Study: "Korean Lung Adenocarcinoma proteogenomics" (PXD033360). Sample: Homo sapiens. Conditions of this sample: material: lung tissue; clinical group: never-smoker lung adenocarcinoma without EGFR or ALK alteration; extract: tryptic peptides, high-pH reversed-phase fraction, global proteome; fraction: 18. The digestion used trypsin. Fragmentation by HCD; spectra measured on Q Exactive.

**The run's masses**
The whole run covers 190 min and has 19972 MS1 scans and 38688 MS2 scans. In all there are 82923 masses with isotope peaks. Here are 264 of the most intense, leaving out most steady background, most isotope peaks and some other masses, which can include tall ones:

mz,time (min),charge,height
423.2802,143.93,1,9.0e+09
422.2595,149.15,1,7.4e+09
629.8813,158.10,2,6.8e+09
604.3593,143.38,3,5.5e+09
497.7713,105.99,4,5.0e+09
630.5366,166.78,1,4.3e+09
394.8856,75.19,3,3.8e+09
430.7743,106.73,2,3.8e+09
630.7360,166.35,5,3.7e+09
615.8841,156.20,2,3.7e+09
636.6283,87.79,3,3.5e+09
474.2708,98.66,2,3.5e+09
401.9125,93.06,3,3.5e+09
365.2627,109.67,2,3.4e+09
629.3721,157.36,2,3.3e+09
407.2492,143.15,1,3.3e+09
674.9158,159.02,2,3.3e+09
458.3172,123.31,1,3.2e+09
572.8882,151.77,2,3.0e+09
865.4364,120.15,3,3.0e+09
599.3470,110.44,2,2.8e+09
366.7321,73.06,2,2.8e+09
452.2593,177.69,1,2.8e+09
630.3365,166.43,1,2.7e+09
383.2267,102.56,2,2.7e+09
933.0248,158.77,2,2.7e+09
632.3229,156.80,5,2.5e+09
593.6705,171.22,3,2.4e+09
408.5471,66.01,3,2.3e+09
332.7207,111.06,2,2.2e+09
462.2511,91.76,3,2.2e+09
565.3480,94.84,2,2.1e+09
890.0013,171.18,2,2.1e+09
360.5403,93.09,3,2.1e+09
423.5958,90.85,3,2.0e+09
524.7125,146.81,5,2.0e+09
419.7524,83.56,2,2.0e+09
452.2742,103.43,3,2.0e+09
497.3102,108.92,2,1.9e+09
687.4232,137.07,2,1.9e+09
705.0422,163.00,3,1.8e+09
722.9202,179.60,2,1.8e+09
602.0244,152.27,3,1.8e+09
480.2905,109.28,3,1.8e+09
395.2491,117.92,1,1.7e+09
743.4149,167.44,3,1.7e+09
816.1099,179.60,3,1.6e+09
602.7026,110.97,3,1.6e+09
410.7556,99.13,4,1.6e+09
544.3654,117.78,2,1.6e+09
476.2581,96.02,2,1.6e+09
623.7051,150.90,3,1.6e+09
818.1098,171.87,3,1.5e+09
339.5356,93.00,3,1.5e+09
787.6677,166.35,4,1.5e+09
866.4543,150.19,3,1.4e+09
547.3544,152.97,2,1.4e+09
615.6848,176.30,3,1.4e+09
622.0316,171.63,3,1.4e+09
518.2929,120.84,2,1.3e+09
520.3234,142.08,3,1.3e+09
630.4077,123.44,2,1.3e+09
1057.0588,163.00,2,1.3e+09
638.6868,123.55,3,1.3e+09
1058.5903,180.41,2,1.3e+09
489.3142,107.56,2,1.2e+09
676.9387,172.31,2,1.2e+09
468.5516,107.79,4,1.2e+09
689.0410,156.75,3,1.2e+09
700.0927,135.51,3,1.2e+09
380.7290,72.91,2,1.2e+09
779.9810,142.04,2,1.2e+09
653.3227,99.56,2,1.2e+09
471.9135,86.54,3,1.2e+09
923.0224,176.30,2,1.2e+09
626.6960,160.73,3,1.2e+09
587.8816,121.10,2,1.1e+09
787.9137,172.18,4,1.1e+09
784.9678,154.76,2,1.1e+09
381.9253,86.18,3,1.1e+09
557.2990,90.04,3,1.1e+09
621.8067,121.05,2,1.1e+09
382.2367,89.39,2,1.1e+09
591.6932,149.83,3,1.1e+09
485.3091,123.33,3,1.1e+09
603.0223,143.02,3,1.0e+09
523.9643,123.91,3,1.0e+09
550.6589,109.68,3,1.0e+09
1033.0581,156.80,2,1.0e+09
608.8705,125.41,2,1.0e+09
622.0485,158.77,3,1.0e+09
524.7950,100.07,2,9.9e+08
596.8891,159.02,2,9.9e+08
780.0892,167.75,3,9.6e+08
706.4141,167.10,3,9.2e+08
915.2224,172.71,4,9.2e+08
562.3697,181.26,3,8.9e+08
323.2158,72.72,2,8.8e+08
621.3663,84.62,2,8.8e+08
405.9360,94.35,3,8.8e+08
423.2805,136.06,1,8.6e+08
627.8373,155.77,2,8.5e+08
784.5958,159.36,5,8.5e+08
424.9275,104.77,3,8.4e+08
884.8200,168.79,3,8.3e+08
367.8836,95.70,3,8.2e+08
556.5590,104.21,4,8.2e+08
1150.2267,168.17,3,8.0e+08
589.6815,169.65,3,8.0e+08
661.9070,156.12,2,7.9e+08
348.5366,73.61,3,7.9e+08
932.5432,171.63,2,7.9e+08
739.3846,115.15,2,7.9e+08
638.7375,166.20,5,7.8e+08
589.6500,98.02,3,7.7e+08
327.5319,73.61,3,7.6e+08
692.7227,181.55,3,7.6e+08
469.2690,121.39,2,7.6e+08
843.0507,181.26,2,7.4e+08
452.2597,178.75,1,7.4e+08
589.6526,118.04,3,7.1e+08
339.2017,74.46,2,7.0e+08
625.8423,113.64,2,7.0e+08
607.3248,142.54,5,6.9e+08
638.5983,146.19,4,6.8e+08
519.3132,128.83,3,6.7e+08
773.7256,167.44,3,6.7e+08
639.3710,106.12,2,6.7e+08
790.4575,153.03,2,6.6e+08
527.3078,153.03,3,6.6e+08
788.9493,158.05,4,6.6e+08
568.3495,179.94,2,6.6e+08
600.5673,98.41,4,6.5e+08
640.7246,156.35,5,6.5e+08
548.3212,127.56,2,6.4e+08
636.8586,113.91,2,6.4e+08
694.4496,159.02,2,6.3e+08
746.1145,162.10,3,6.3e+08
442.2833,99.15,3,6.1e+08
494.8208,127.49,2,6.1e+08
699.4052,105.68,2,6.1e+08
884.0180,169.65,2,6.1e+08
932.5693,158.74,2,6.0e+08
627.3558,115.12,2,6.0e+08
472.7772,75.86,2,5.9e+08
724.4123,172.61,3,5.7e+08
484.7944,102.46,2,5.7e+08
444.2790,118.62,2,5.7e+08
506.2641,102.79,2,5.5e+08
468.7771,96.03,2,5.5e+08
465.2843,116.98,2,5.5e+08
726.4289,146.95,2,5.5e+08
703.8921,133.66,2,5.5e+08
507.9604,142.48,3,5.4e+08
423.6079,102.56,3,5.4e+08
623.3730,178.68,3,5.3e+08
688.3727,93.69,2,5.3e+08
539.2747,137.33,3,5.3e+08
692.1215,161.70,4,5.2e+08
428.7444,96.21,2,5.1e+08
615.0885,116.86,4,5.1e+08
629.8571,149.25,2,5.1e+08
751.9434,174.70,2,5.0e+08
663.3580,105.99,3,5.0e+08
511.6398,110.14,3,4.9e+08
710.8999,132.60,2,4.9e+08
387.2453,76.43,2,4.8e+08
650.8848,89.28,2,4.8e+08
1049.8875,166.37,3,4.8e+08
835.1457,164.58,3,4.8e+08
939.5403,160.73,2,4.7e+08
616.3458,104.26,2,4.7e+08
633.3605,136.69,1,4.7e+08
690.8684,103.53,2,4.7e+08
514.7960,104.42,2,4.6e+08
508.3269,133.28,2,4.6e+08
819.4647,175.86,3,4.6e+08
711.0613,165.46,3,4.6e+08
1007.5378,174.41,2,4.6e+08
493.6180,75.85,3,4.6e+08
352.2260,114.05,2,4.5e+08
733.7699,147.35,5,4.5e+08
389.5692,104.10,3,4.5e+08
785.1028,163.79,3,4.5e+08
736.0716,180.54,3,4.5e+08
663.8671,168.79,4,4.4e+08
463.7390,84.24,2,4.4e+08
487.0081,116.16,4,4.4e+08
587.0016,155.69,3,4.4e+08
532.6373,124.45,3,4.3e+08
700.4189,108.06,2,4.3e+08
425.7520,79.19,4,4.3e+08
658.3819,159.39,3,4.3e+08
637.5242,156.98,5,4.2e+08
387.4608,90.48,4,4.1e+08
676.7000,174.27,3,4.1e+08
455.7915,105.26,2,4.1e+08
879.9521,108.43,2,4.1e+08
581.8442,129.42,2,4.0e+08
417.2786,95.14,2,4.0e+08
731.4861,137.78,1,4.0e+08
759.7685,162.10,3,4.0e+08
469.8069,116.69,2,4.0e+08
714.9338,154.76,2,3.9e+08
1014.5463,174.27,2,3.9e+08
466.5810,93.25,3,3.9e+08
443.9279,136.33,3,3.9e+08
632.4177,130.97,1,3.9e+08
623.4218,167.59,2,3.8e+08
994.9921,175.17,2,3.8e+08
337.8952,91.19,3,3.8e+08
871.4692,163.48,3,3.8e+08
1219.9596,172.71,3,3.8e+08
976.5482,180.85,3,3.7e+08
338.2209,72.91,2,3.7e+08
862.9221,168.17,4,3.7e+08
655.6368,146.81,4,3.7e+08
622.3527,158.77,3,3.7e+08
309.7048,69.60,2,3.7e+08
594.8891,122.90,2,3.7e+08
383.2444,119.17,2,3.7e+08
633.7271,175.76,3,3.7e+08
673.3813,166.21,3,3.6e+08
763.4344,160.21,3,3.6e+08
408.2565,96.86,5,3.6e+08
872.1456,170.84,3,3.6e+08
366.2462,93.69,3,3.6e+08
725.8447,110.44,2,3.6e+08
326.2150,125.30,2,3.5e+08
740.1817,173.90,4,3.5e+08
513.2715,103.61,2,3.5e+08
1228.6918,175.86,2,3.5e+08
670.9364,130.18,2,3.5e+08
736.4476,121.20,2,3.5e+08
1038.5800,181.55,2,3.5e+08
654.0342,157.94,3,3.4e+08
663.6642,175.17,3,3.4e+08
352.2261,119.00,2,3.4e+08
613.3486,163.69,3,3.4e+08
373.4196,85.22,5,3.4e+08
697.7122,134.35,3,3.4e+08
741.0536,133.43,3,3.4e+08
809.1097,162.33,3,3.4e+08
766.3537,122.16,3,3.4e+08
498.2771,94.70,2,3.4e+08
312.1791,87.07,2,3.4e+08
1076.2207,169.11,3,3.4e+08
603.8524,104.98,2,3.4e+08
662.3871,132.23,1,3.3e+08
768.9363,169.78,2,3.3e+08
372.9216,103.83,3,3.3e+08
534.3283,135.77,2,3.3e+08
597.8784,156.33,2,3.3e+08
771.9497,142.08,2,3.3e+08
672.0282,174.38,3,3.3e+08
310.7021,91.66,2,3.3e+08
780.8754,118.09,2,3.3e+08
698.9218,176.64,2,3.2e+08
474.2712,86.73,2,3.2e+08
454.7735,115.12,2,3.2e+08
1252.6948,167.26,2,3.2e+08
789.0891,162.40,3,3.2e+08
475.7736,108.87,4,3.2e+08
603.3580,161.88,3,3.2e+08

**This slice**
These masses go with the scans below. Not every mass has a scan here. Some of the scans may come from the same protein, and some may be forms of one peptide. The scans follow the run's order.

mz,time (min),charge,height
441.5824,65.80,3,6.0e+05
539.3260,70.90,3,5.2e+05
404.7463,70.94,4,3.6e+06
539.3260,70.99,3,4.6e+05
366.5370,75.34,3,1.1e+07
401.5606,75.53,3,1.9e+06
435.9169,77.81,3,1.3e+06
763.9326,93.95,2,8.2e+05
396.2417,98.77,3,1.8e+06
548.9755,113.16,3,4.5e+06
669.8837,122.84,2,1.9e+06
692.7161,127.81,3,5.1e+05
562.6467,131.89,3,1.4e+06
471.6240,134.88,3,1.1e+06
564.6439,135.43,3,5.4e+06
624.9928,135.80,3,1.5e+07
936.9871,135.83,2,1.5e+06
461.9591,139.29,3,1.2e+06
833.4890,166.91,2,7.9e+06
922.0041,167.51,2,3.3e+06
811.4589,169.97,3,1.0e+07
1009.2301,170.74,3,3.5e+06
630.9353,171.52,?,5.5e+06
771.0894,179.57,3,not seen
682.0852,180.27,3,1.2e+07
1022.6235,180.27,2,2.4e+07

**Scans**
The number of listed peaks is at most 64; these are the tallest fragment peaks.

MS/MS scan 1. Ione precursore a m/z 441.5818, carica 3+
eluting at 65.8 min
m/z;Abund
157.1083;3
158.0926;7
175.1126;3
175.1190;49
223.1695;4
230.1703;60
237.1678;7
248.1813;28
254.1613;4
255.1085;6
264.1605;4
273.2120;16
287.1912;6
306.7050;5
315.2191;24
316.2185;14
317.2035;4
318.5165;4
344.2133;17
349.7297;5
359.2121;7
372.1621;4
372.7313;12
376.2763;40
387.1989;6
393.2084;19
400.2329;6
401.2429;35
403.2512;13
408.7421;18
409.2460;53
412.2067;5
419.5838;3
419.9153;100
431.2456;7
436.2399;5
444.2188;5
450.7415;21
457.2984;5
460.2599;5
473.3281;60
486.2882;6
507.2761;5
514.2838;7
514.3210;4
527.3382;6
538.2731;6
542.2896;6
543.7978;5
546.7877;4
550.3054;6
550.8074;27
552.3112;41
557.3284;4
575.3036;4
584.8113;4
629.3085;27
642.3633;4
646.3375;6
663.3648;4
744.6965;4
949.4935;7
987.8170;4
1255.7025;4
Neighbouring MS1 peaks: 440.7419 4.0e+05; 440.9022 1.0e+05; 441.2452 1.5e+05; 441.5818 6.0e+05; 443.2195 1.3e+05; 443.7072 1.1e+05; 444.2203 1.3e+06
Ion assignments: 230.17 is whole tag, 237.17 is y2++, 306.71 is y3-NH3++, 315.22 is y3++, 316.22 is a1+, 344.21 is b1+, 372.73 is y4++, 376.28 is y1+, 403.25 is a2+, 419.92 is p-CH4SO+++, 431.25 is b2+, 473.33 is y2+, 514.28 is b3-CH4SO+, 629.31 is b4-CH4SO+
Putative IDs:
* [+229.1629]-NSM[+15.9949]DRPK[+229.1629] as its M+1 isotope	99%

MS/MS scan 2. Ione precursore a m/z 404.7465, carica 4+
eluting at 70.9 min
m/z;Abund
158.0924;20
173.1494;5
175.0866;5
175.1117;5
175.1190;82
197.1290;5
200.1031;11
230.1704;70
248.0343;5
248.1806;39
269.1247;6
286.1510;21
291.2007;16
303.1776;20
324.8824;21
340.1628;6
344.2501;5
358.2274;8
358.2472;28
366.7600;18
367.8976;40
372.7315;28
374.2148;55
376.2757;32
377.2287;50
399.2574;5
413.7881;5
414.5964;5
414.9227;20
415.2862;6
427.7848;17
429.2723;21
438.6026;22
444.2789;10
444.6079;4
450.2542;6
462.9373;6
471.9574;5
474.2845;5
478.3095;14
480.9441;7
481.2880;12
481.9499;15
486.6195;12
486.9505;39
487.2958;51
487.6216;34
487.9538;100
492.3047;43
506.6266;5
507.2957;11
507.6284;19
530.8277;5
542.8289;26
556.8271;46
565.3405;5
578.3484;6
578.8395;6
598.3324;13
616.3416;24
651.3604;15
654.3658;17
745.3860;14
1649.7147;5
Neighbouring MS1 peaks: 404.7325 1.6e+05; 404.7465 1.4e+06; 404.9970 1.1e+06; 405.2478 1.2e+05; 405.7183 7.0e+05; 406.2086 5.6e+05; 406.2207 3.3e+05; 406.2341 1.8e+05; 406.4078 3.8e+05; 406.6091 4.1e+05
Ion assignments: 158.09 is y1-NH3+, 175.12 is y1+, 200.10 is int AQ, 230.17 is whole tag, 286.15 is y2-NH3+, 291.20 is b3+++, 303.18 is y2+, 358.23 is b1+, 358.25 is b2++, 374.21 is y3+, 377.23 is b5+++, 414.92 is b6+++, 427.78 is b3-NH3++, 438.60 is b7+++, 481.29 is b8+++, 487.30 is y4+, 492.30 is b4-NH3++, 556.83 is b5-NH3++, 565.34 is b5++, 598.33 is y5-H2O+, 616.34 is y5+, 745.39 is y6+
Putative IDs:
* [+229.1629]-QK[+229.1629]REELAQR	99%

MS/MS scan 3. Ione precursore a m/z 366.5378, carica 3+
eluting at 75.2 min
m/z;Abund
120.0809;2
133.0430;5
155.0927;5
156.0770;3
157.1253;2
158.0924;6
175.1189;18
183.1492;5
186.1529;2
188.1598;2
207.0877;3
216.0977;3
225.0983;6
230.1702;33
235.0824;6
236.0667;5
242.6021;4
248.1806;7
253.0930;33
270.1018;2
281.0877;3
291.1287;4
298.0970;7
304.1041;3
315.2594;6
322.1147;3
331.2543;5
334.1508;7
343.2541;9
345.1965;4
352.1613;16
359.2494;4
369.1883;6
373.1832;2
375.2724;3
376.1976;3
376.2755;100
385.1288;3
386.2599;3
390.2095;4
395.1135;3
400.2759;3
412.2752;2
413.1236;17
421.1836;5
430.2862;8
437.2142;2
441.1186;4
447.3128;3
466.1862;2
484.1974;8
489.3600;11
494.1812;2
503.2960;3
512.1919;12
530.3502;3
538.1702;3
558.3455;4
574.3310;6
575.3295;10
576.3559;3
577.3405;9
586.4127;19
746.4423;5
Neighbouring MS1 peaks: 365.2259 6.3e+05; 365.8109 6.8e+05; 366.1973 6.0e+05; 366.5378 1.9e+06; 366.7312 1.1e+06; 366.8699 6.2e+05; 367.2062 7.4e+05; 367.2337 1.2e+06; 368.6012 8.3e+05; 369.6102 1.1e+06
Ion assignments: 133.04 is immonium C(cam), 230.17 is whole tag, 334.15 is b3-H2O+, 352.16 is b3+, 359.25 is y1-NH3+, 376.28 is y1+, 413.12 is int DHC[+57.0215], 484.20 is a4+, 489.36 is y2+, 494.18 is b4-H2O+, 512.19 is b4+, 586.41 is y3+, 746.44 is y4+
Putative IDs:
* VDHC[+57.0215]PIK[+229.1629]	95%

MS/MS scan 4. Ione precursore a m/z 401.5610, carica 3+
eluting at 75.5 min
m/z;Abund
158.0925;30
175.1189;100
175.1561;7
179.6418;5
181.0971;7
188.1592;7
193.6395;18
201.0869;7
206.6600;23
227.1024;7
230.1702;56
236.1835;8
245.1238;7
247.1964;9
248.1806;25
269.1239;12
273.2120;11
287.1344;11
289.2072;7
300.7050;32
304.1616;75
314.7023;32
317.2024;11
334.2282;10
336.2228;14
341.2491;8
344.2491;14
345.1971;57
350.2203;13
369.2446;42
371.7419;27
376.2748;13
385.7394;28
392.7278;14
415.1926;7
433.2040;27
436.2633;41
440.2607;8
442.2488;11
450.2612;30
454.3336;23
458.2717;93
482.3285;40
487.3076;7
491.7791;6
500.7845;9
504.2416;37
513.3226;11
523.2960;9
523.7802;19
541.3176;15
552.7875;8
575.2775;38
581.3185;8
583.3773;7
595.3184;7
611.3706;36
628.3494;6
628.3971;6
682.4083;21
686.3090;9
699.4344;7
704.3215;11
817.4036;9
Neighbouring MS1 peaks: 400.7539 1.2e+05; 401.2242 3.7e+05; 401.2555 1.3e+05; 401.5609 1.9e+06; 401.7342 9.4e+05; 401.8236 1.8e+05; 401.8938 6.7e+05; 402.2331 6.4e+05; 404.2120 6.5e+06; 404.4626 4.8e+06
Ion assignments: 158.09 is y1-NH3+, 175.12 is y1+, 193.64 is b1++, 201.09 is int EA, 230.17 is whole tag, 287.13 is y2-NH3+, 304.16 is y2+, 314.70 is b3++, 350.22 is b4++, 385.74 is b5++, 415.19 is y3-H2O+, 433.20 is y3+, 450.26 is b6++, 482.33 is b2-NH3+, 504.24 is y4+, 575.28 is y5+, 611.37 is b3-NH3+, 628.40 is b3+, 682.41 is b4-NH3+, 686.31 is y6-H2O+, 699.43 is b4+, 704.32 is y6+, 817.40 is y7+
Putative IDs:
* [+229.1629]-RLEAAEER	99%

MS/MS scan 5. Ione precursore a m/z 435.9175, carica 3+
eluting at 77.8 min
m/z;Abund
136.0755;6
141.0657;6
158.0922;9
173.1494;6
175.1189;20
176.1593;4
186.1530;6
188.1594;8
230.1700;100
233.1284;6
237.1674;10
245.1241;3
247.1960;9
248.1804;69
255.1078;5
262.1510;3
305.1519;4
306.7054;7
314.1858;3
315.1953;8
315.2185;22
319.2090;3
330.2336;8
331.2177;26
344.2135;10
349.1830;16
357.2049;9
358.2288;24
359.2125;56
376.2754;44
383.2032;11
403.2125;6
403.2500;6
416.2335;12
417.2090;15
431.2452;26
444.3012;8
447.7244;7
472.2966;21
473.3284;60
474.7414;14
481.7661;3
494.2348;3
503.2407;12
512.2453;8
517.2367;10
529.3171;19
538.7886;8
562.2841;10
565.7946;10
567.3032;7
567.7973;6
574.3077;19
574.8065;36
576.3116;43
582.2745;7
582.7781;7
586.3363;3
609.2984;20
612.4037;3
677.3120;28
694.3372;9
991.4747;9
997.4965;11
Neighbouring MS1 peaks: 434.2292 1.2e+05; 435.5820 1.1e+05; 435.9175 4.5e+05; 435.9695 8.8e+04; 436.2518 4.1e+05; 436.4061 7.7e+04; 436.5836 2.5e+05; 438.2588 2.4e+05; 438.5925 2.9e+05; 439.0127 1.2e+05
Ion assignments: 230.17 is whole tag, 237.17 is y2++, 306.71 is y3-NH3++, 315.22 is y3++, 344.21 is b1+, 376.28 is y1+, 403.25 is a2+, 417.21 is b5++, 431.25 is b2+, 473.33 is y2+, 481.77 is y6++, 562.28 is b3+, 612.40 is y3-NH3+, 677.31 is b4+
Putative IDs:
* [+229.1629]-NSMDRPK[+229.1629]	99%

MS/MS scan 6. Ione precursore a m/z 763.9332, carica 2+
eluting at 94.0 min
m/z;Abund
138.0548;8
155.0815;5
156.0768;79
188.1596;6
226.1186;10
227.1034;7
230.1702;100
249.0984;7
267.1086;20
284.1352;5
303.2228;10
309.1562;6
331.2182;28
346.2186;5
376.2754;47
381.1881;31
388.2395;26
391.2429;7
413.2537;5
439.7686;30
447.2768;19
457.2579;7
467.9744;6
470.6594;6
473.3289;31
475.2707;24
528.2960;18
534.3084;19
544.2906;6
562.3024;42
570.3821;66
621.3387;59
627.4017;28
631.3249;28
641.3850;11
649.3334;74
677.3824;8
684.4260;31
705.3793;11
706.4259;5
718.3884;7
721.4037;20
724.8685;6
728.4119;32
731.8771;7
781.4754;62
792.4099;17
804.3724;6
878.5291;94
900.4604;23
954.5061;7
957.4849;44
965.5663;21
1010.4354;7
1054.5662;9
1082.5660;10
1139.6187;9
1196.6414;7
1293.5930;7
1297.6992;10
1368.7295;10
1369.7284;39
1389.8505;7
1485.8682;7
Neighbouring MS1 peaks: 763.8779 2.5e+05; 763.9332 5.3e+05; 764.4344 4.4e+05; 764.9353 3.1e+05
Ion assignments: 155.08 is int PG, 230.17 is whole tag, 303.22 is a1+, 309.16 is int PPGG, 331.22 is b1+, 376.28 is y1+, 388.24 is b2+, 391.24 is y6++, 439.77 is y7++, 447.28 is a3+, 457.26 is b3-H2O+, 473.33 is y2+, 475.27 is b3+, 534.31 is a4+, 544.29 is b4-H2O+, 562.30 is b4+, 570.38 is y3+, 621.34 is a5+, 627.40 is y4+, 631.32 is b5-H2O+, 649.33 is b5+, 684.43 is y5+, 781.48 is y6+, 878.53 is y7+, 900.46 is b8+, 957.48 is b9+, 965.57 is y8+, 1139.62 is y10+, 1196.64 is y11+
Putative IDs:
* [+229.1629]-TGSSSPPGGPPK[+229.1629]	99%

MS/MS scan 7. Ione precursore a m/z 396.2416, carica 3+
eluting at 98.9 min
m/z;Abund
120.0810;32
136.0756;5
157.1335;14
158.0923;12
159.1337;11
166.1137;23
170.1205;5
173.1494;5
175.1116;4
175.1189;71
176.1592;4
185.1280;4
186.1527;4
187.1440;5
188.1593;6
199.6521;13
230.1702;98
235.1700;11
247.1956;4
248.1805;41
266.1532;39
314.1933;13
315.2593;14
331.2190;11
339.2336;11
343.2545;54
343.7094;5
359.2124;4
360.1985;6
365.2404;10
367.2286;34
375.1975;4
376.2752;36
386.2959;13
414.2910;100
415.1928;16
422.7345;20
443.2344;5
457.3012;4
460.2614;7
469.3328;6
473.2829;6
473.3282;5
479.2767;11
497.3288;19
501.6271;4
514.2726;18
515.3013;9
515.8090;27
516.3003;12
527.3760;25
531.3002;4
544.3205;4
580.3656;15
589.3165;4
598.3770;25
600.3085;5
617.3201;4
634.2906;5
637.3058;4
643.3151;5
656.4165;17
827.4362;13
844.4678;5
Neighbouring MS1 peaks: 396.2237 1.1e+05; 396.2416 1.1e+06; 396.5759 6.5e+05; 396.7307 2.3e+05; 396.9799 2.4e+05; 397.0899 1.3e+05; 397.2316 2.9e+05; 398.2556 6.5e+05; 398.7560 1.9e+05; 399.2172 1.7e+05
Ion assignments: 157.13 is int AI-CO, 158.09 is y1-NH3+, 166.11 is y2++, 175.12 is y1+, 185.13 is int AI, 230.17 is whole tag, 266.15 is y4++, 314.19 is y2-NH3+, 315.26 is a1+, 331.22 is y2+, 343.25 is b1+, 386.30 is a2+, 414.29 is b2+, 422.73 is y7++, 443.23 is y3-NH3+, 460.26 is y3+, 514.27 is y4-NH3+, 527.38 is b3+, 531.30 is y4+, 643.32 is y5-NH3+, 656.42 is b4+, 827.44 is y7-NH3+, 844.47 is y7+
Putative IDs:
* [+229.1629]-LAIEAERR	99%

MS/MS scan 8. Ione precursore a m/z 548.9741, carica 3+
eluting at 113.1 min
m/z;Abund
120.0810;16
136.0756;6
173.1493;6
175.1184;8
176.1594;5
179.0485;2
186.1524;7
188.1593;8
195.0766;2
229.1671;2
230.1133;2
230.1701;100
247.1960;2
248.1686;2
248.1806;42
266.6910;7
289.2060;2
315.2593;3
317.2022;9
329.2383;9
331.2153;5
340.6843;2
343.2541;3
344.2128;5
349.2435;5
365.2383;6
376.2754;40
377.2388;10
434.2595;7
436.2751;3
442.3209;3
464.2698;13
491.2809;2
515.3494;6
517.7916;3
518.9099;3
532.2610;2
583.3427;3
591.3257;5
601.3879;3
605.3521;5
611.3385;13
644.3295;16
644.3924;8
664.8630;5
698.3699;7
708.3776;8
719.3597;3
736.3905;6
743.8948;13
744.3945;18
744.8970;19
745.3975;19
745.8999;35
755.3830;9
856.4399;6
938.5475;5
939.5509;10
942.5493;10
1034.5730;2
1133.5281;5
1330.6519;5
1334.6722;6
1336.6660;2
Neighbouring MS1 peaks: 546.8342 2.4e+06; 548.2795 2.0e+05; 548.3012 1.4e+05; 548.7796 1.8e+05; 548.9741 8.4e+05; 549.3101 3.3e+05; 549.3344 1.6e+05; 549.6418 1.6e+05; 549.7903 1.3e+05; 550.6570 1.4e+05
Ion assignments: 120.08 is immonium F, 230.17 is whole tag, 266.69 is y2++, 289.21 is a1+, 317.20 is b1+, 331.22 is y3++, 376.28 is y1+, 436.28 is a2+, 464.27 is b2+, 515.35 is y2-NH3+, 517.79 is y7++, 583.34 is a3+, 591.33 is y8++, 611.34 is b3+, 644.39 is y3-NH3+, 664.86 is y9++, 698.37 is b4+, 856.44 is b6+, 1034.57 is y7+
Putative IDs:
* [+229.1629]-SFFSGTQERK[+229.1629]	99%

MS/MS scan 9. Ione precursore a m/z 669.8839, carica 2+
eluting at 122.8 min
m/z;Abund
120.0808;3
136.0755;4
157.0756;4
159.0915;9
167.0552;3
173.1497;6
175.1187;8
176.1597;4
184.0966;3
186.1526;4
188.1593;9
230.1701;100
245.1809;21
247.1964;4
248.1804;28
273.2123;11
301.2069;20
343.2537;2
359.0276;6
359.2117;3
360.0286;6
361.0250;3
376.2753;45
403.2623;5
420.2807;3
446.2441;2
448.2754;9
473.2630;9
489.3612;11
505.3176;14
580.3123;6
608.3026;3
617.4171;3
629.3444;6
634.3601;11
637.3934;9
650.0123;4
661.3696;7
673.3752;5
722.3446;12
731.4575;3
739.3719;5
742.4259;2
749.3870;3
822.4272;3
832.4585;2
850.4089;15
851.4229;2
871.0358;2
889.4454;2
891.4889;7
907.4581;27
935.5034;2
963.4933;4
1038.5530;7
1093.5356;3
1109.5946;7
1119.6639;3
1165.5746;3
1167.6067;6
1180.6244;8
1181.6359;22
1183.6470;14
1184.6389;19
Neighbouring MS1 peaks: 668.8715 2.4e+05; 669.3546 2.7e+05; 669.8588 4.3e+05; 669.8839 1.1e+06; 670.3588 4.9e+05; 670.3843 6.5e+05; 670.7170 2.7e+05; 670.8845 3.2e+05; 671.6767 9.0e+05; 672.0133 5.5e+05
Ion assignments: 120.08 is immonium F, 230.17 is whole tag, 273.21 is a1+, 301.21 is b1+, 376.28 is y1+, 420.28 is a2+, 446.24 is y5++, 448.28 is b2+, 489.36 is y2+, 580.31 is a3+, 608.30 is b3+, 617.42 is y3+, 661.37 is p-NH3++, 722.34 is b4+, 731.46 is y4+, 850.41 is b5+, 891.49 is y5+, 963.49 is b6+, 1038.55 is y6+
Putative IDs:
* [+229.1629]-AFC[+57.0215]NQLK[+229.1629]	99%

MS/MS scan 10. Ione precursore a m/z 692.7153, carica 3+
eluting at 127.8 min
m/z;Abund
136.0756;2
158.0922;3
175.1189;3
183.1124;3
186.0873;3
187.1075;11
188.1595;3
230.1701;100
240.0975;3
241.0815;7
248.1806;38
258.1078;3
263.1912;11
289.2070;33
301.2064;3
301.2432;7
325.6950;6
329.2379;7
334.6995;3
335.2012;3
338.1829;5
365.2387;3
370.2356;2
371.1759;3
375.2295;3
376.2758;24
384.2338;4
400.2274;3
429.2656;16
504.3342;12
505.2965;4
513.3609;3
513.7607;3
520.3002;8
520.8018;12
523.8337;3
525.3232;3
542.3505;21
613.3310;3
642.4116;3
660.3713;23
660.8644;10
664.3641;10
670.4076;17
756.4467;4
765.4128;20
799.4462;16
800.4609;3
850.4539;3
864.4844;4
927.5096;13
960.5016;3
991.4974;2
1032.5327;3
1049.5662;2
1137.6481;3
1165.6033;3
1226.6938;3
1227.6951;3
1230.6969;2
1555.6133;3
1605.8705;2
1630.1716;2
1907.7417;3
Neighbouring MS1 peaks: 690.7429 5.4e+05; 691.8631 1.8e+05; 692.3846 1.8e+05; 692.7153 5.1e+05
Ion assignments: 230.17 is whole tag, 301.21 is b1+, 376.28 is y1+, 429.27 is b2+, 504.33 is y2+, 525.32 is b3-NH3+, 542.35 is b3+, 642.41 is a4+, 664.36 is y3+, 670.41 is b4+, 765.41 is y4+, 799.45 is b5+, 864.48 is y5+, 927.51 is b6+, 1032.53 is y7-NH3+, 1049.57 is y7+
Putative IDs:
* [+229.1629]-AQLQEQVGQVTC[+57.0215]QK[+229.1629] as its M+1 isotope	99%

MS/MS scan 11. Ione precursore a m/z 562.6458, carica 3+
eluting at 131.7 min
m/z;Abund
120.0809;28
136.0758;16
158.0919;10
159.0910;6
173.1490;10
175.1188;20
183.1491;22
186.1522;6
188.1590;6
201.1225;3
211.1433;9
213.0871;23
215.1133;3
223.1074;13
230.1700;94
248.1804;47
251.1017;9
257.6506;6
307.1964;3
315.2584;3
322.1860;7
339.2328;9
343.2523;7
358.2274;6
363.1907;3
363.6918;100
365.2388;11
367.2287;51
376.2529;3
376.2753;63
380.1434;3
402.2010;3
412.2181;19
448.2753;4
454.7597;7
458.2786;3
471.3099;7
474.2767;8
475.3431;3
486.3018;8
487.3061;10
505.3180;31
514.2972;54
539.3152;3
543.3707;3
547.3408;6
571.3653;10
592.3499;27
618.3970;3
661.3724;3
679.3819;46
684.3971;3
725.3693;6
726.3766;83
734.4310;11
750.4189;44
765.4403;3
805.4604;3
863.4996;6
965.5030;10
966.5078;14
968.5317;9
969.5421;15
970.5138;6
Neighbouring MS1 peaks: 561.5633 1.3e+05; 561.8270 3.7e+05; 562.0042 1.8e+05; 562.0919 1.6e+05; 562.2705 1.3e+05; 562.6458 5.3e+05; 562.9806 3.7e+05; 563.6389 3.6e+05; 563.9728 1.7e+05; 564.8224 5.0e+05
Ion assignments: 120.08 is immonium F, 183.15 is int PL-CO, 211.14 is int PL, 213.09 is int PD, 230.17 is whole tag, 257.65 is b2++, 339.23 is a1+, 363.69 is b4++, 367.23 is b1+, 376.28 is y1+, 412.22 is b5++, 486.30 is a2+, 487.31 is y2-H2O+, 505.32 is y2+, 514.30 is b2+, 592.35 is y3+, 661.37 is y4-H2O+, 679.38 is y4+, 726.38 is b4+, 750.42 is y5+, 863.50 is y6+
Putative IDs:
* [+229.1629]-HFPDPLASSEK[+229.1629]	99%

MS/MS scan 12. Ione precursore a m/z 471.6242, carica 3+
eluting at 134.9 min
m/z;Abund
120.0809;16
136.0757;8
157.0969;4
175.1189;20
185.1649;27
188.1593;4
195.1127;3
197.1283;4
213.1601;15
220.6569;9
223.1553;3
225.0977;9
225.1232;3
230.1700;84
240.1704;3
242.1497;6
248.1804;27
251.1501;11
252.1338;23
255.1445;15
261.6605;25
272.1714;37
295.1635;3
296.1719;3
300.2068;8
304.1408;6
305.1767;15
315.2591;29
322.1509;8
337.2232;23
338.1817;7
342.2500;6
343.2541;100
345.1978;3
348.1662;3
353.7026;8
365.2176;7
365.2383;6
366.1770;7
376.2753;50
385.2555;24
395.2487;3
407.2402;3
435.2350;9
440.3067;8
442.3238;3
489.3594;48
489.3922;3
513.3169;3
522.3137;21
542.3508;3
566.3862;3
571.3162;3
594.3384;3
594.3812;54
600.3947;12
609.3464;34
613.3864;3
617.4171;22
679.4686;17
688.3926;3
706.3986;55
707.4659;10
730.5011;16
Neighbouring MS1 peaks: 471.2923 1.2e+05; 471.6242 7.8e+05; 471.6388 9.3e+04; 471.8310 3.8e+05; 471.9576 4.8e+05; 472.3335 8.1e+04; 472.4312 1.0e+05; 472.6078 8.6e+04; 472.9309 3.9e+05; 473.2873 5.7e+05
Ion assignments: 175.12 is y1+, 195.11 is int PP, 223.16 is int HL-CO, 225.10 is int SH, 230.17 is whole tag, 251.15 is int HL, 252.13 is int PPG, 255.14 is y2-NH3+, 261.66 is y4++, 272.17 is y2+, 296.17 is y5-H2O++, 304.14 is int PSH-H2O, 305.18 is y5++, 315.26 is a1+, 322.15 is int PSH, 338.18 is int SHL, 343.25 is b1+, 353.70 is y6++, 365.22 is int PPGL, 385.26 is y3+, 435.24 is int LPSH, 440.31 is b2+, 522.31 is y4+, 566.39 is a4+, 594.38 is b4+, 609.35 is y5+, 679.47 is a5+, 688.39 is y6-H2O+, 706.40 is y6+, 707.47 is b5+
Putative IDs:
* [+229.1629]-LPPGLPSHLPR	99%

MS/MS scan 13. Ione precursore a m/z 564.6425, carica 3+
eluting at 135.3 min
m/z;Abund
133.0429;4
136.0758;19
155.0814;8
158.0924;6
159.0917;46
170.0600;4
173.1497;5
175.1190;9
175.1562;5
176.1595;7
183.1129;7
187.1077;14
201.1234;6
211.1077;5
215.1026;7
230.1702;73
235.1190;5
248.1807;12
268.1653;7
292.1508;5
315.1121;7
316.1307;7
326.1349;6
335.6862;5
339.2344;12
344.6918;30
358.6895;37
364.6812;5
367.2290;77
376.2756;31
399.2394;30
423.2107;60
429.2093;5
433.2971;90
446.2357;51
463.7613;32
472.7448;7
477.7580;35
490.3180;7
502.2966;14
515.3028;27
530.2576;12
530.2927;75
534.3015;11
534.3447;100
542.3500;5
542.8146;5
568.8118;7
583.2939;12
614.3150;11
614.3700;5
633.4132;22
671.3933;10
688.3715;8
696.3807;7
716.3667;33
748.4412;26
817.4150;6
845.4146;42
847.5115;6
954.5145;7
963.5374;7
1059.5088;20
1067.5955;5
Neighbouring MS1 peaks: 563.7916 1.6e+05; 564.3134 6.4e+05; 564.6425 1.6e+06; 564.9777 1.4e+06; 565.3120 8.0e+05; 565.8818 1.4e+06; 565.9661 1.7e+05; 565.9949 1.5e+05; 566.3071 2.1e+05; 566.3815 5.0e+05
Ion assignments: 136.08 is immonium Y, 159.09 is immonium W, 183.11 is int VT-H2O, 187.11 is int VD-CO, 201.12 is int VT, 215.10 is int VD, 230.17 is whole tag, 316.13 is int WE, 339.23 is a1+, 358.69 is b3++, 367.23 is b1+, 376.28 is y1+, 423.21 is b4++, 433.30 is y2+, 472.74 is b5++, 502.30 is a2+, 530.26 is b6++, 530.29 is b2+, 534.34 is y3+, 633.41 is y4+, 688.37 is a3+, 716.37 is b3+, 748.44 is y5+, 817.42 is a4+, 845.41 is b4+, 847.51 is y6+, 1059.51 is b6+
Putative IDs:
* [+229.1629]-HYWEVDVTGK[+229.1629]	99%
Probable co-eluting peptide: [+229.1629]-LGDVGM[+15.9949]AELC[+57.0215]PGLLHPSSR [z=4] - 175.12 is y1+, 446.24 is y4+, 515.30 is b3+, 583.29 is y5+, 614.37 is b4+, 671.39 is b5+, 696.38 is y6+, 963.54 is y9+

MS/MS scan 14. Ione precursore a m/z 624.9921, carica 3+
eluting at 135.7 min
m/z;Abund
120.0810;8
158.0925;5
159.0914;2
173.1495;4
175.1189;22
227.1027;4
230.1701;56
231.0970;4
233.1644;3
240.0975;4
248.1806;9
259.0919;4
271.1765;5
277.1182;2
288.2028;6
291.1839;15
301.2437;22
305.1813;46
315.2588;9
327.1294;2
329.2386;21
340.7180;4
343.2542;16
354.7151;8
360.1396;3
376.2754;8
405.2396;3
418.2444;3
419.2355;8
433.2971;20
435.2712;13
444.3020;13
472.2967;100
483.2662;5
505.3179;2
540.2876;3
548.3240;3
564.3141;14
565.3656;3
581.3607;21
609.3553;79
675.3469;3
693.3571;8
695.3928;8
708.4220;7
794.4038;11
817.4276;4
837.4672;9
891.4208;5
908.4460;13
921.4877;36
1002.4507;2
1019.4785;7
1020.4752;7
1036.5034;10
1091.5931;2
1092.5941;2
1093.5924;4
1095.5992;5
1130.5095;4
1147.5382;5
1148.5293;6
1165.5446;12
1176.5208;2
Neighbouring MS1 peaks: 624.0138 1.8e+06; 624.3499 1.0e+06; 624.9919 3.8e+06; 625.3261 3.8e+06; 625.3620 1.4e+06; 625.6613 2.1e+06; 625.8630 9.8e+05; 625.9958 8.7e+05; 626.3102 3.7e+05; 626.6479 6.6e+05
Ion assignments: 120.08 is immonium F, 158.09 is y1-NH3+, 175.12 is y1+, 230.17 is whole tag, 231.10 is int TE, 259.09 is int EE, 271.18 is y2-NH3+, 277.12 is int EF, 288.20 is y2+, 305.18 is b3++, 315.26 is a1+, 343.25 is b1+, 354.72 is b4++, 360.14 is int TEE, 418.24 is y3-NH3+, 419.24 is b5++, 435.27 is y3+, 444.30 is a2+, 472.30 is b2+, 483.27 is b6++, 540.29 is b7++, 564.31 is y4+, 581.36 is a3+, 609.36 is b3+, 675.35 is y5-H2O+, 693.36 is y5+, 708.42 is b4+, 794.40 is y6+, 837.47 is b5+, 891.42 is y7-NH3+, 908.45 is y7+, 1019.48 is y8-NH3+, 1020.48 is y8-NH3+ isotope, 1036.50 is y8+, 1147.54 is y9-H2O+, 1148.53 is y9-NH3+, 1165.54 is y9+
Putative IDs:
* [+229.1629]-IEHVEQNTEEFLR	99%
Probable co-eluting peptide: [+229.1629]-VPEFDGK[+229.1629] [z=2] - 376.28 is y1+, 433.30 is y2+, 548.32 is y3+, 695.39 is y4+, 817.43 is b5+, 921.49 is y6+

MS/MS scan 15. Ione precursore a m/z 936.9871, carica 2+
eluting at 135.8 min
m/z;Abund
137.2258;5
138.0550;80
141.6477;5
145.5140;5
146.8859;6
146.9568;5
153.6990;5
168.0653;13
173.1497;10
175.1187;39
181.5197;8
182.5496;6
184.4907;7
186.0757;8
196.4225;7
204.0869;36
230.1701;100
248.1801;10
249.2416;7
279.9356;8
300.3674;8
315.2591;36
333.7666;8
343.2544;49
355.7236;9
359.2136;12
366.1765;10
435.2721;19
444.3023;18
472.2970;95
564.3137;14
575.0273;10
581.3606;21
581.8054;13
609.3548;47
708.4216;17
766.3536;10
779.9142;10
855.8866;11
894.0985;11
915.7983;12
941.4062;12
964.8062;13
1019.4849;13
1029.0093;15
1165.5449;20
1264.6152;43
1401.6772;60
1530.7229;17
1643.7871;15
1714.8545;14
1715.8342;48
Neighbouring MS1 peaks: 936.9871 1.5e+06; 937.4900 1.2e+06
The same neutral mass as scan 14, in a different charge state and at about the same time. The peaks in common include that scan's b1+, b2+, b3+, b4+, y1+, y3+, y4+ and y9+.
Ion assignments: 175.12 is y1+, 230.17 is whole tag, 315.26 is a1+, 343.25 is b1+, 366.18 is int EHV, 435.27 is y3+, 444.30 is a2+, 472.30 is b2+, 564.31 is y4+, 581.36 is a3+, 581.81 is b8-H2O++, 609.35 is b3+, 708.42 is b4+, 1019.48 is y8-NH3+, 1165.54 is y9+, 1264.62 is y10+, 1401.68 is y11+, 1530.72 is y12+
Putative IDs:
* [+229.1629]-IEHVEQNTEEFLR	99%

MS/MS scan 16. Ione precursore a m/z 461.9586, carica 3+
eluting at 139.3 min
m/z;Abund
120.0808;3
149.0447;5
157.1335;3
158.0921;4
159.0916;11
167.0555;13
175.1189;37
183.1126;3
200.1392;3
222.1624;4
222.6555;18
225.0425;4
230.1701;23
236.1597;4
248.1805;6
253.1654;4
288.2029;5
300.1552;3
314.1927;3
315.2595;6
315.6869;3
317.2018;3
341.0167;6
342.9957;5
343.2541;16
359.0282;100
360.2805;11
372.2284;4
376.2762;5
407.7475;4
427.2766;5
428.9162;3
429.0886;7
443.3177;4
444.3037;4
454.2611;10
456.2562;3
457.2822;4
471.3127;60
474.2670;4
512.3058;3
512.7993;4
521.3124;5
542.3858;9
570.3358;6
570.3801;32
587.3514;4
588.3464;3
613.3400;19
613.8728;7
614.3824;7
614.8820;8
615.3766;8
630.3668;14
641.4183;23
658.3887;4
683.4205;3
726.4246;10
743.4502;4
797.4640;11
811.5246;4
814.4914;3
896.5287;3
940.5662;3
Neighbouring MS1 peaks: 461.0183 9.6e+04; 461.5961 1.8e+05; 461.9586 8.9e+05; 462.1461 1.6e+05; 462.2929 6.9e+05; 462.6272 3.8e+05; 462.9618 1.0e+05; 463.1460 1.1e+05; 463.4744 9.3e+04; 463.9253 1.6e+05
Ion assignments: 158.09 is y1-NH3+, 175.12 is y1+, 222.66 is y3++, 230.17 is whole tag, 300.16 is int LGE, 314.19 is y2-NH3+, 315.26 is a1+, 315.69 is y5++, 343.25 is b1+, 372.23 is y6++, 407.75 is y7++, 427.28 is y3-NH3+, 443.32 is a2+, 444.30 is y3+, 456.26 is int GELR, 457.28 is y8++, 471.31 is b2+, 512.31 is y9-H2O++, 512.80 is y9-NH3++, 521.31 is y9++, 542.39 is a3+, 570.38 is b3+, 613.34 is y5-NH3+, 630.37 is y5+, 641.42 is b4+, 726.42 is y6-NH3+, 743.45 is y6+, 797.46 is y7-NH3+, 811.52 is b6+, 814.49 is y7+, 896.53 is y8-NH3+, 940.57 is b7+
Putative IDs:
* [+229.1629]-LQVALGELRR	99%

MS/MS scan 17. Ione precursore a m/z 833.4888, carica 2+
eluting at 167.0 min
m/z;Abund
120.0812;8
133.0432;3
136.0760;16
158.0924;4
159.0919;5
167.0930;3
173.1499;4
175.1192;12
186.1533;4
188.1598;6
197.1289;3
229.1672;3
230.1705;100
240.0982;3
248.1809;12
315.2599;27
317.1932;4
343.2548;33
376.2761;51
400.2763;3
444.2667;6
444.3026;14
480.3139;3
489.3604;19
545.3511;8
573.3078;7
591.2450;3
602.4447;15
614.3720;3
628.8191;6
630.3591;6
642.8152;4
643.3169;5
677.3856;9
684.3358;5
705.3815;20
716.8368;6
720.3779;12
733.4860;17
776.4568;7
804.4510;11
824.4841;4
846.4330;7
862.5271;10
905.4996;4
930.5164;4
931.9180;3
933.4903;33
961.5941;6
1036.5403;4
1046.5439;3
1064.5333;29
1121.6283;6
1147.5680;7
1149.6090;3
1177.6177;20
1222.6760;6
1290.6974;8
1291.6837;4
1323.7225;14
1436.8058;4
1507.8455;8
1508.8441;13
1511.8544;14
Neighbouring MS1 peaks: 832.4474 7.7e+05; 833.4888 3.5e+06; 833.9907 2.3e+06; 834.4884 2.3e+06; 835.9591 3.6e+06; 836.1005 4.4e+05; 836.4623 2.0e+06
Ion assignments: 133.04 is immonium C(cam), 230.17 is whole tag, 315.26 is a1+, 343.25 is b1+, 376.28 is y1+, 444.30 is b2+, 489.36 is y2+, 545.35 is b3+, 602.44 is y3+, 677.39 is a4+, 705.38 is b4+, 733.49 is y4+, 776.46 is a5+, 804.45 is b5+, 824.48 is p-H2O++, 862.53 is y5+, 905.50 is a6+, 933.49 is b6+, 961.59 is y6+, 1036.54 is a7+, 1064.53 is b7+, 1121.63 is y7+, 1177.62 is b8+, 1222.68 is y8+, 1290.70 is b9+, 1323.72 is y9+
Putative IDs:
* [+229.1629]-ITTC[+57.0215]VEMLIK[+229.1629]	99%

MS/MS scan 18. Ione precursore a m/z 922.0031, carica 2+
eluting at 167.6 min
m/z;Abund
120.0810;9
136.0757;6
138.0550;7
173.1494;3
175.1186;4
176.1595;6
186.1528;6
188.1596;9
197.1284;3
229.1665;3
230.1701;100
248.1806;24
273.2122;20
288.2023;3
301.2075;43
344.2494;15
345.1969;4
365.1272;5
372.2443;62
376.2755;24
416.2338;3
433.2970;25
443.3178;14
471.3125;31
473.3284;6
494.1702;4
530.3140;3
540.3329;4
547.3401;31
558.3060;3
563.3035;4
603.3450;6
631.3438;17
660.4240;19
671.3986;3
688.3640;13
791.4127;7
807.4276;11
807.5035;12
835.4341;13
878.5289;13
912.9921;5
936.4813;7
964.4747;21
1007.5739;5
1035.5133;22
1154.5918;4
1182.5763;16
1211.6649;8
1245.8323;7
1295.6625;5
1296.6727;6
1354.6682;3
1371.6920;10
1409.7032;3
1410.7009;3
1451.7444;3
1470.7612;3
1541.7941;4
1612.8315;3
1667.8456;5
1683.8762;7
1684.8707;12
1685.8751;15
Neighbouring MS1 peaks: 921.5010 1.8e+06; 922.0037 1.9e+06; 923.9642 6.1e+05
Ion assignments: 120.08 is immonium F, 230.17 is whole tag, 273.21 is a1+, 301.21 is b1+, 344.25 is a2+, 365.13 is int C[+57.0215]GF, 372.24 is b2+, 376.28 is y1+, 433.30 is y2+, 443.32 is a3+, 471.31 is b3+, 494.17 is int C[+57.0215]GFE, 530.31 is y3-NH3+, 547.34 is y3+, 603.35 is a4+, 631.34 is b4+, 660.42 is y4+, 688.36 is b5+, 835.43 is b6+, 878.53 is y6+, 912.99 is p-NH3++, 936.48 is a7+, 964.47 is b7+, 1007.57 is y7+, 1035.51 is b8+, 1154.59 is a9+, 1182.58 is b9+, 1211.66 is y9+, 1295.66 is b10+, 1296.67 is b10+ isotope, 1354.67 is y10-NH3+, 1371.69 is y10+, 1409.70 is b11+, 1410.70 is b11+ isotope, 1470.76 is y11+, 1541.79 is y12+
Putative IDs:
* [+229.1629]-AAVC[+57.0215]GFEAFINGK[+229.1629] as its M+1 isotope	99%

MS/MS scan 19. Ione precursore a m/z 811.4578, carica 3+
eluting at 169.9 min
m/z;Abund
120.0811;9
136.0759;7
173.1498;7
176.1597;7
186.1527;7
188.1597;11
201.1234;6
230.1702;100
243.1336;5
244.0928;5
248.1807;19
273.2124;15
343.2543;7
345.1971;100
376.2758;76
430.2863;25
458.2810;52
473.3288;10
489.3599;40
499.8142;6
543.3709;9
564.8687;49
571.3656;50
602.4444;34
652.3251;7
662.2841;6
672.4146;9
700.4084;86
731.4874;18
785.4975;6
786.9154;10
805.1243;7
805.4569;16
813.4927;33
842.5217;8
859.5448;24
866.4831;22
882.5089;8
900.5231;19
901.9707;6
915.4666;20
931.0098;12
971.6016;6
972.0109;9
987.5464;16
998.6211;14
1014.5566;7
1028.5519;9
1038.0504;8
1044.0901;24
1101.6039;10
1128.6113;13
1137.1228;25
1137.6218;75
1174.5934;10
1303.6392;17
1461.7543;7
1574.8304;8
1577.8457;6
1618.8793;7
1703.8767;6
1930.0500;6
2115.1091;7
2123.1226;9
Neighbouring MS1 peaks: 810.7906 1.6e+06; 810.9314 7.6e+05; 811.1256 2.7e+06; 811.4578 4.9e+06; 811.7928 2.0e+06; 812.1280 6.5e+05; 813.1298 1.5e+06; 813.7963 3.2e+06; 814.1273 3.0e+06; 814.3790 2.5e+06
Ion assignments: 201.12 is int LS, 230.17 is whole tag, 243.13 is int LE, 244.09 is int NE, 345.20 is b1+, 376.28 is y1+, 430.29 is a2+, 458.28 is b2+, 489.36 is y2+, 499.81 is y6-NH3++, 543.37 is a3+, 564.87 is y7++, 571.37 is b3+, 602.44 is y3+, 672.41 is a4+, 700.41 is b4+, 731.49 is y4+, 785.50 is a5+, 786.92 is b11++, 805.12 is p-H2O+++, 805.46 is p-NH3+++, 813.49 is b5+, 842.52 is y5-NH3+, 859.54 is y5+, 866.48 is y12++, 882.51 is b6-H2O+, 900.52 is b6+, 915.47 is b13++, 931.01 is y13++, 972.01 is b14++, 987.55 is y14++, 998.62 is y6-NH3+, 1028.55 is b15++, 1044.09 is y15++, 1174.59 is b8+, 1303.64 is b9+, 1618.88 is y11+
Putative IDs:
* [+229.1629]-DLLELSC[+57.0215]NELRQELLK[+229.1629] as its M+1 isotope	99%

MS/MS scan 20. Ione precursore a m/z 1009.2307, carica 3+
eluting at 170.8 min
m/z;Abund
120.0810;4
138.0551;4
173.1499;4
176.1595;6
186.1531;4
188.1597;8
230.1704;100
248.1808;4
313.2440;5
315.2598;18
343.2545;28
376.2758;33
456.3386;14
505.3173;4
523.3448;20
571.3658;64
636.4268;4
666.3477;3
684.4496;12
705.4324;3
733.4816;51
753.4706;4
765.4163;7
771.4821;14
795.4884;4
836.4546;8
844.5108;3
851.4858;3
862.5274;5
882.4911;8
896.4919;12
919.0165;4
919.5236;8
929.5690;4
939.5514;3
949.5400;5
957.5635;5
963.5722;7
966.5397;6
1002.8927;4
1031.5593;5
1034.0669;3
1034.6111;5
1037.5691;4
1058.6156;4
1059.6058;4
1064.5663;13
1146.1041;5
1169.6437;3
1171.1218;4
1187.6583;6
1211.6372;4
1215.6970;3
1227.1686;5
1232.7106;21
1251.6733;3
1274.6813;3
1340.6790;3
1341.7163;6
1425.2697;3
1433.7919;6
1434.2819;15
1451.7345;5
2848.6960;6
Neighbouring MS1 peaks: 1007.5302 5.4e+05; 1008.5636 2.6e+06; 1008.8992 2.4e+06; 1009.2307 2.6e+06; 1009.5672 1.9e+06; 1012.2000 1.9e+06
Ion assignments: 120.08 is immonium F, 230.17 is whole tag, 315.26 is a1+, 343.25 is b1+, 376.28 is y1+, 456.34 is b2+, 523.34 is y2+, 571.37 is b3+, 636.43 is y3+, 684.45 is b4+, 733.48 is y4+, 753.47 is b5-H2O+, 771.48 is b5+, 795.49 is y10++, 844.51 is y5-H2O+, 862.53 is y5+, 896.49 is b11++, 919.02 is y12++, 919.52 is y12++ isotope, 929.57 is a6+, 939.55 is b6-H2O+, 957.56 is b6+, 963.57 is y6+, 1002.89 is p-NH3+++, 1034.07 is y14++, 1034.61 is y7+, 1058.62 is b7+, 1146.10 is b16++, 1169.64 is b8-H2O+, 1187.66 is b8+, 1227.17 is y17++, 1232.71 is y9+, 1274.68 is b9+
Putative IDs:
* [+229.1629]-LLDLSWTESC[+57.0215]K[+229.1629]PTATEPLFK[+229.1629] as its M+2 isotope	99%

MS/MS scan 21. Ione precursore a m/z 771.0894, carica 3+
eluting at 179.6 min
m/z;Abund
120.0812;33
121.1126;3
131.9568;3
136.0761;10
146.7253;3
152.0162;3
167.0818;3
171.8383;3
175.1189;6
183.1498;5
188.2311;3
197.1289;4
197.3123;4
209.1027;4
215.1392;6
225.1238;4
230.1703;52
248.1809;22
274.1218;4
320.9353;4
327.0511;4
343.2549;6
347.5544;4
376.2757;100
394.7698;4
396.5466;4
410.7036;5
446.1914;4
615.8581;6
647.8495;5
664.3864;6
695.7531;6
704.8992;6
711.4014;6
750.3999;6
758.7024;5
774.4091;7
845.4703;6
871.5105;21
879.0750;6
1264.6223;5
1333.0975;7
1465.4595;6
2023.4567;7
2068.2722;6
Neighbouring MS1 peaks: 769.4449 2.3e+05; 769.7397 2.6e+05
Ion assignments: nothing assigned
Putative IDs: no peptide assigned

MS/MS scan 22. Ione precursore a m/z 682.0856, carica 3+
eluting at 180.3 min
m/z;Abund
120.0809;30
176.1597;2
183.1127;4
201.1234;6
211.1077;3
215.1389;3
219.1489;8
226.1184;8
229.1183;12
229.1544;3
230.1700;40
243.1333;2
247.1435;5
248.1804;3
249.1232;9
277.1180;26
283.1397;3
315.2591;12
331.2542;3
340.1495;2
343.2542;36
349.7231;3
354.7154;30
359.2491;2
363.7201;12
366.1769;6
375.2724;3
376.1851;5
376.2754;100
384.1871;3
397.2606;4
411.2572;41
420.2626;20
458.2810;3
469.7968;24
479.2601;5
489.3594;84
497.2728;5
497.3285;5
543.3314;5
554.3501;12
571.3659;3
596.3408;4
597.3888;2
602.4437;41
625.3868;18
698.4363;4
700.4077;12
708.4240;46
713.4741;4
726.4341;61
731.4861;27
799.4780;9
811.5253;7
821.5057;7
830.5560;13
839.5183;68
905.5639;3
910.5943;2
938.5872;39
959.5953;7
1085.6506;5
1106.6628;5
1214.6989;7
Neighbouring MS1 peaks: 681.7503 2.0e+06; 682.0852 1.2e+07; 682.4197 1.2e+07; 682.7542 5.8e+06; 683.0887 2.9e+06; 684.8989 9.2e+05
Ion assignments: 120.08 is immonium F, 201.12 is int EV-CO, 211.11 is int EV-H2O, 215.14 is int TL, 219.15 is int VF-CO, 229.12 is int EV, 230.17 is whole tag, 243.13 is int EL, 247.14 is int VF, 249.12 is int FE-CO, 277.12 is int FE, 283.14 is int PGGA, 315.26 is a1+, 343.25 is b1+, 359.25 is y1-NH3+, 376.19 is int VFE, 376.28 is y1+, 384.19 is int PGGAT, 489.36 is y2+, 497.27 is int PGGATL, 497.33 is b3+, 554.35 is b4+, 597.39 is a5+, 602.44 is y3+, 625.39 is b5+, 698.44 is a6+, 708.42 is b6-H2O+, 713.47 is y4-H2O+, 726.43 is b6+, 731.49 is y4+, 811.53 is a7+, 821.51 is b7-H2O+, 830.56 is y5+, 839.52 is b7+, 910.59 is a8+, 938.59 is b8+, 959.60 is y6+, 1085.65 is b9+, 1106.66 is y7+, 1214.70 is b10+
Putative IDs:
* [+229.1629]-IPGGATLVFEVELLK[+229.1629]	99%

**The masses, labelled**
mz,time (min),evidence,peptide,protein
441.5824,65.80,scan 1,[+229.1629]-NSM[+15.9949]DRPK[+229.1629] as its M+1 isotope,MAP7
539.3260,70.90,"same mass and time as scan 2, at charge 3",[+229.1629]-QK[+229.1629]REELAQR,MAP7
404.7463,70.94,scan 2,[+229.1629]-QK[+229.1629]REELAQR,MAP7
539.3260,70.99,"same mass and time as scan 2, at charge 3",[+229.1629]-QK[+229.1629]REELAQR,MAP7
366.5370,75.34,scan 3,VDHC[+57.0215]PIK[+229.1629],FKBP2
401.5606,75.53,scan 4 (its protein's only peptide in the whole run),[+229.1629]-RLEAAEER,CROCC2 (or a close relative) (rests on one peptide)
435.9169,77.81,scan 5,[+229.1629]-NSMDRPK[+229.1629],MAP7
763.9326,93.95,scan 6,[+229.1629]-TGSSSPPGGPPK[+229.1629],PXN
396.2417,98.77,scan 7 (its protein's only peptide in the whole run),[+229.1629]-LAIEAERR,CCDC50 (rests on one peptide)
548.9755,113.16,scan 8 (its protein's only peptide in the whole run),[+229.1629]-SFFSGTQERK[+229.1629],ITGA1 (rests on one peptide)
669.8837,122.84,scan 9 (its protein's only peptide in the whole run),[+229.1629]-AFC[+57.0215]NQLK[+229.1629],NEPRO (rests on one peptide)
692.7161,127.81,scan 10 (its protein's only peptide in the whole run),[+229.1629]-AQLQEQVGQVTC[+57.0215]QK[+229.1629] as its M+1 isotope,CROCC2 (rests on one peptide)
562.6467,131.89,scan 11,[+229.1629]-HFPDPLASSEK[+229.1629],NIBAN1
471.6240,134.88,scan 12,[+229.1629]-LPPGLPSHLPR,MYO9B
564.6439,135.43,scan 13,[+229.1629]-HYWEVDVTGK[+229.1629],TRIM21
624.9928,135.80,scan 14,[+229.1629]-IEHVEQNTEEFLR,PARP4
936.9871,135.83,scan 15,[+229.1629]-IEHVEQNTEEFLR,PARP4
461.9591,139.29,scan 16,[+229.1629]-LQVALGELRR,TRIM21
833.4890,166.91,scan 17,[+229.1629]-ITTC[+57.0215]VEMLIK[+229.1629],MYO9B
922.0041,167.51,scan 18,[+229.1629]-AAVC[+57.0215]GFEAFINGK[+229.1629] as its M+1 isotope,PARP4
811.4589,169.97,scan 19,[+229.1629]-DLLELSC[+57.0215]NELRQELLK[+229.1629] as its M+1 isotope,SPECC1
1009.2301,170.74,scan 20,[+229.1629]-LLDLSWTESC[+57.0215]K[+229.1629]PTATEPLFK[+229.1629] as its M+2 isotope,PARP4
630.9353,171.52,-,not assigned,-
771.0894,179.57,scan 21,not assigned,-
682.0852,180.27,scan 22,[+229.1629]-IPGGATLVFEVELLK[+229.1629],FKBP2
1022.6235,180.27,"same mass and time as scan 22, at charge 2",[+229.1629]-IPGGATLVFEVELLK[+229.1629],FKBP2

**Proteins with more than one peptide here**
- Scans 1, 2 and 5: 2 peptides of Ensconsin (MAP7, Q14244). These scans cover residues 267-273 and 510-518 of its 749 residues.
- Scans 3 and 22: 2 peptides of Peptidyl-prolyl cis-trans isomerase FKBP2 (FKBP2, P26885). These scans cover residues 39-45 and 121-135 of its 142 residues.
- Scans 4 and 10: 2 peptides of Ciliary rootlet coiled-coil protein 2 (CROCC2, H7BZ55). These scans cover residues 156-163 and 715-728 of its 1653 residues. 1 of the peptides could also come from a close relative.
- Scans 12 and 17: 2 peptides of Unconventional myosin-IXb (MYO9B, Q13459). These scans cover residues 1873-1882 and 2072-2082 of its 2157 residues.
- Scans 13 and 16: 2 peptides of E3 ubiquitin-protein ligase TRIM21 (TRIM21, P19474). These scans cover residues 139-148 and 342-351 of its 475 residues.
- Scans 14, 15, 18 and 20: 3 peptides of Protein mono-ADP-ribosyltransferase PARP4 (PARP4, Q9UKK3). These scans cover residues 382-394, 665-677 and 1284-1303 of its 1724 residues.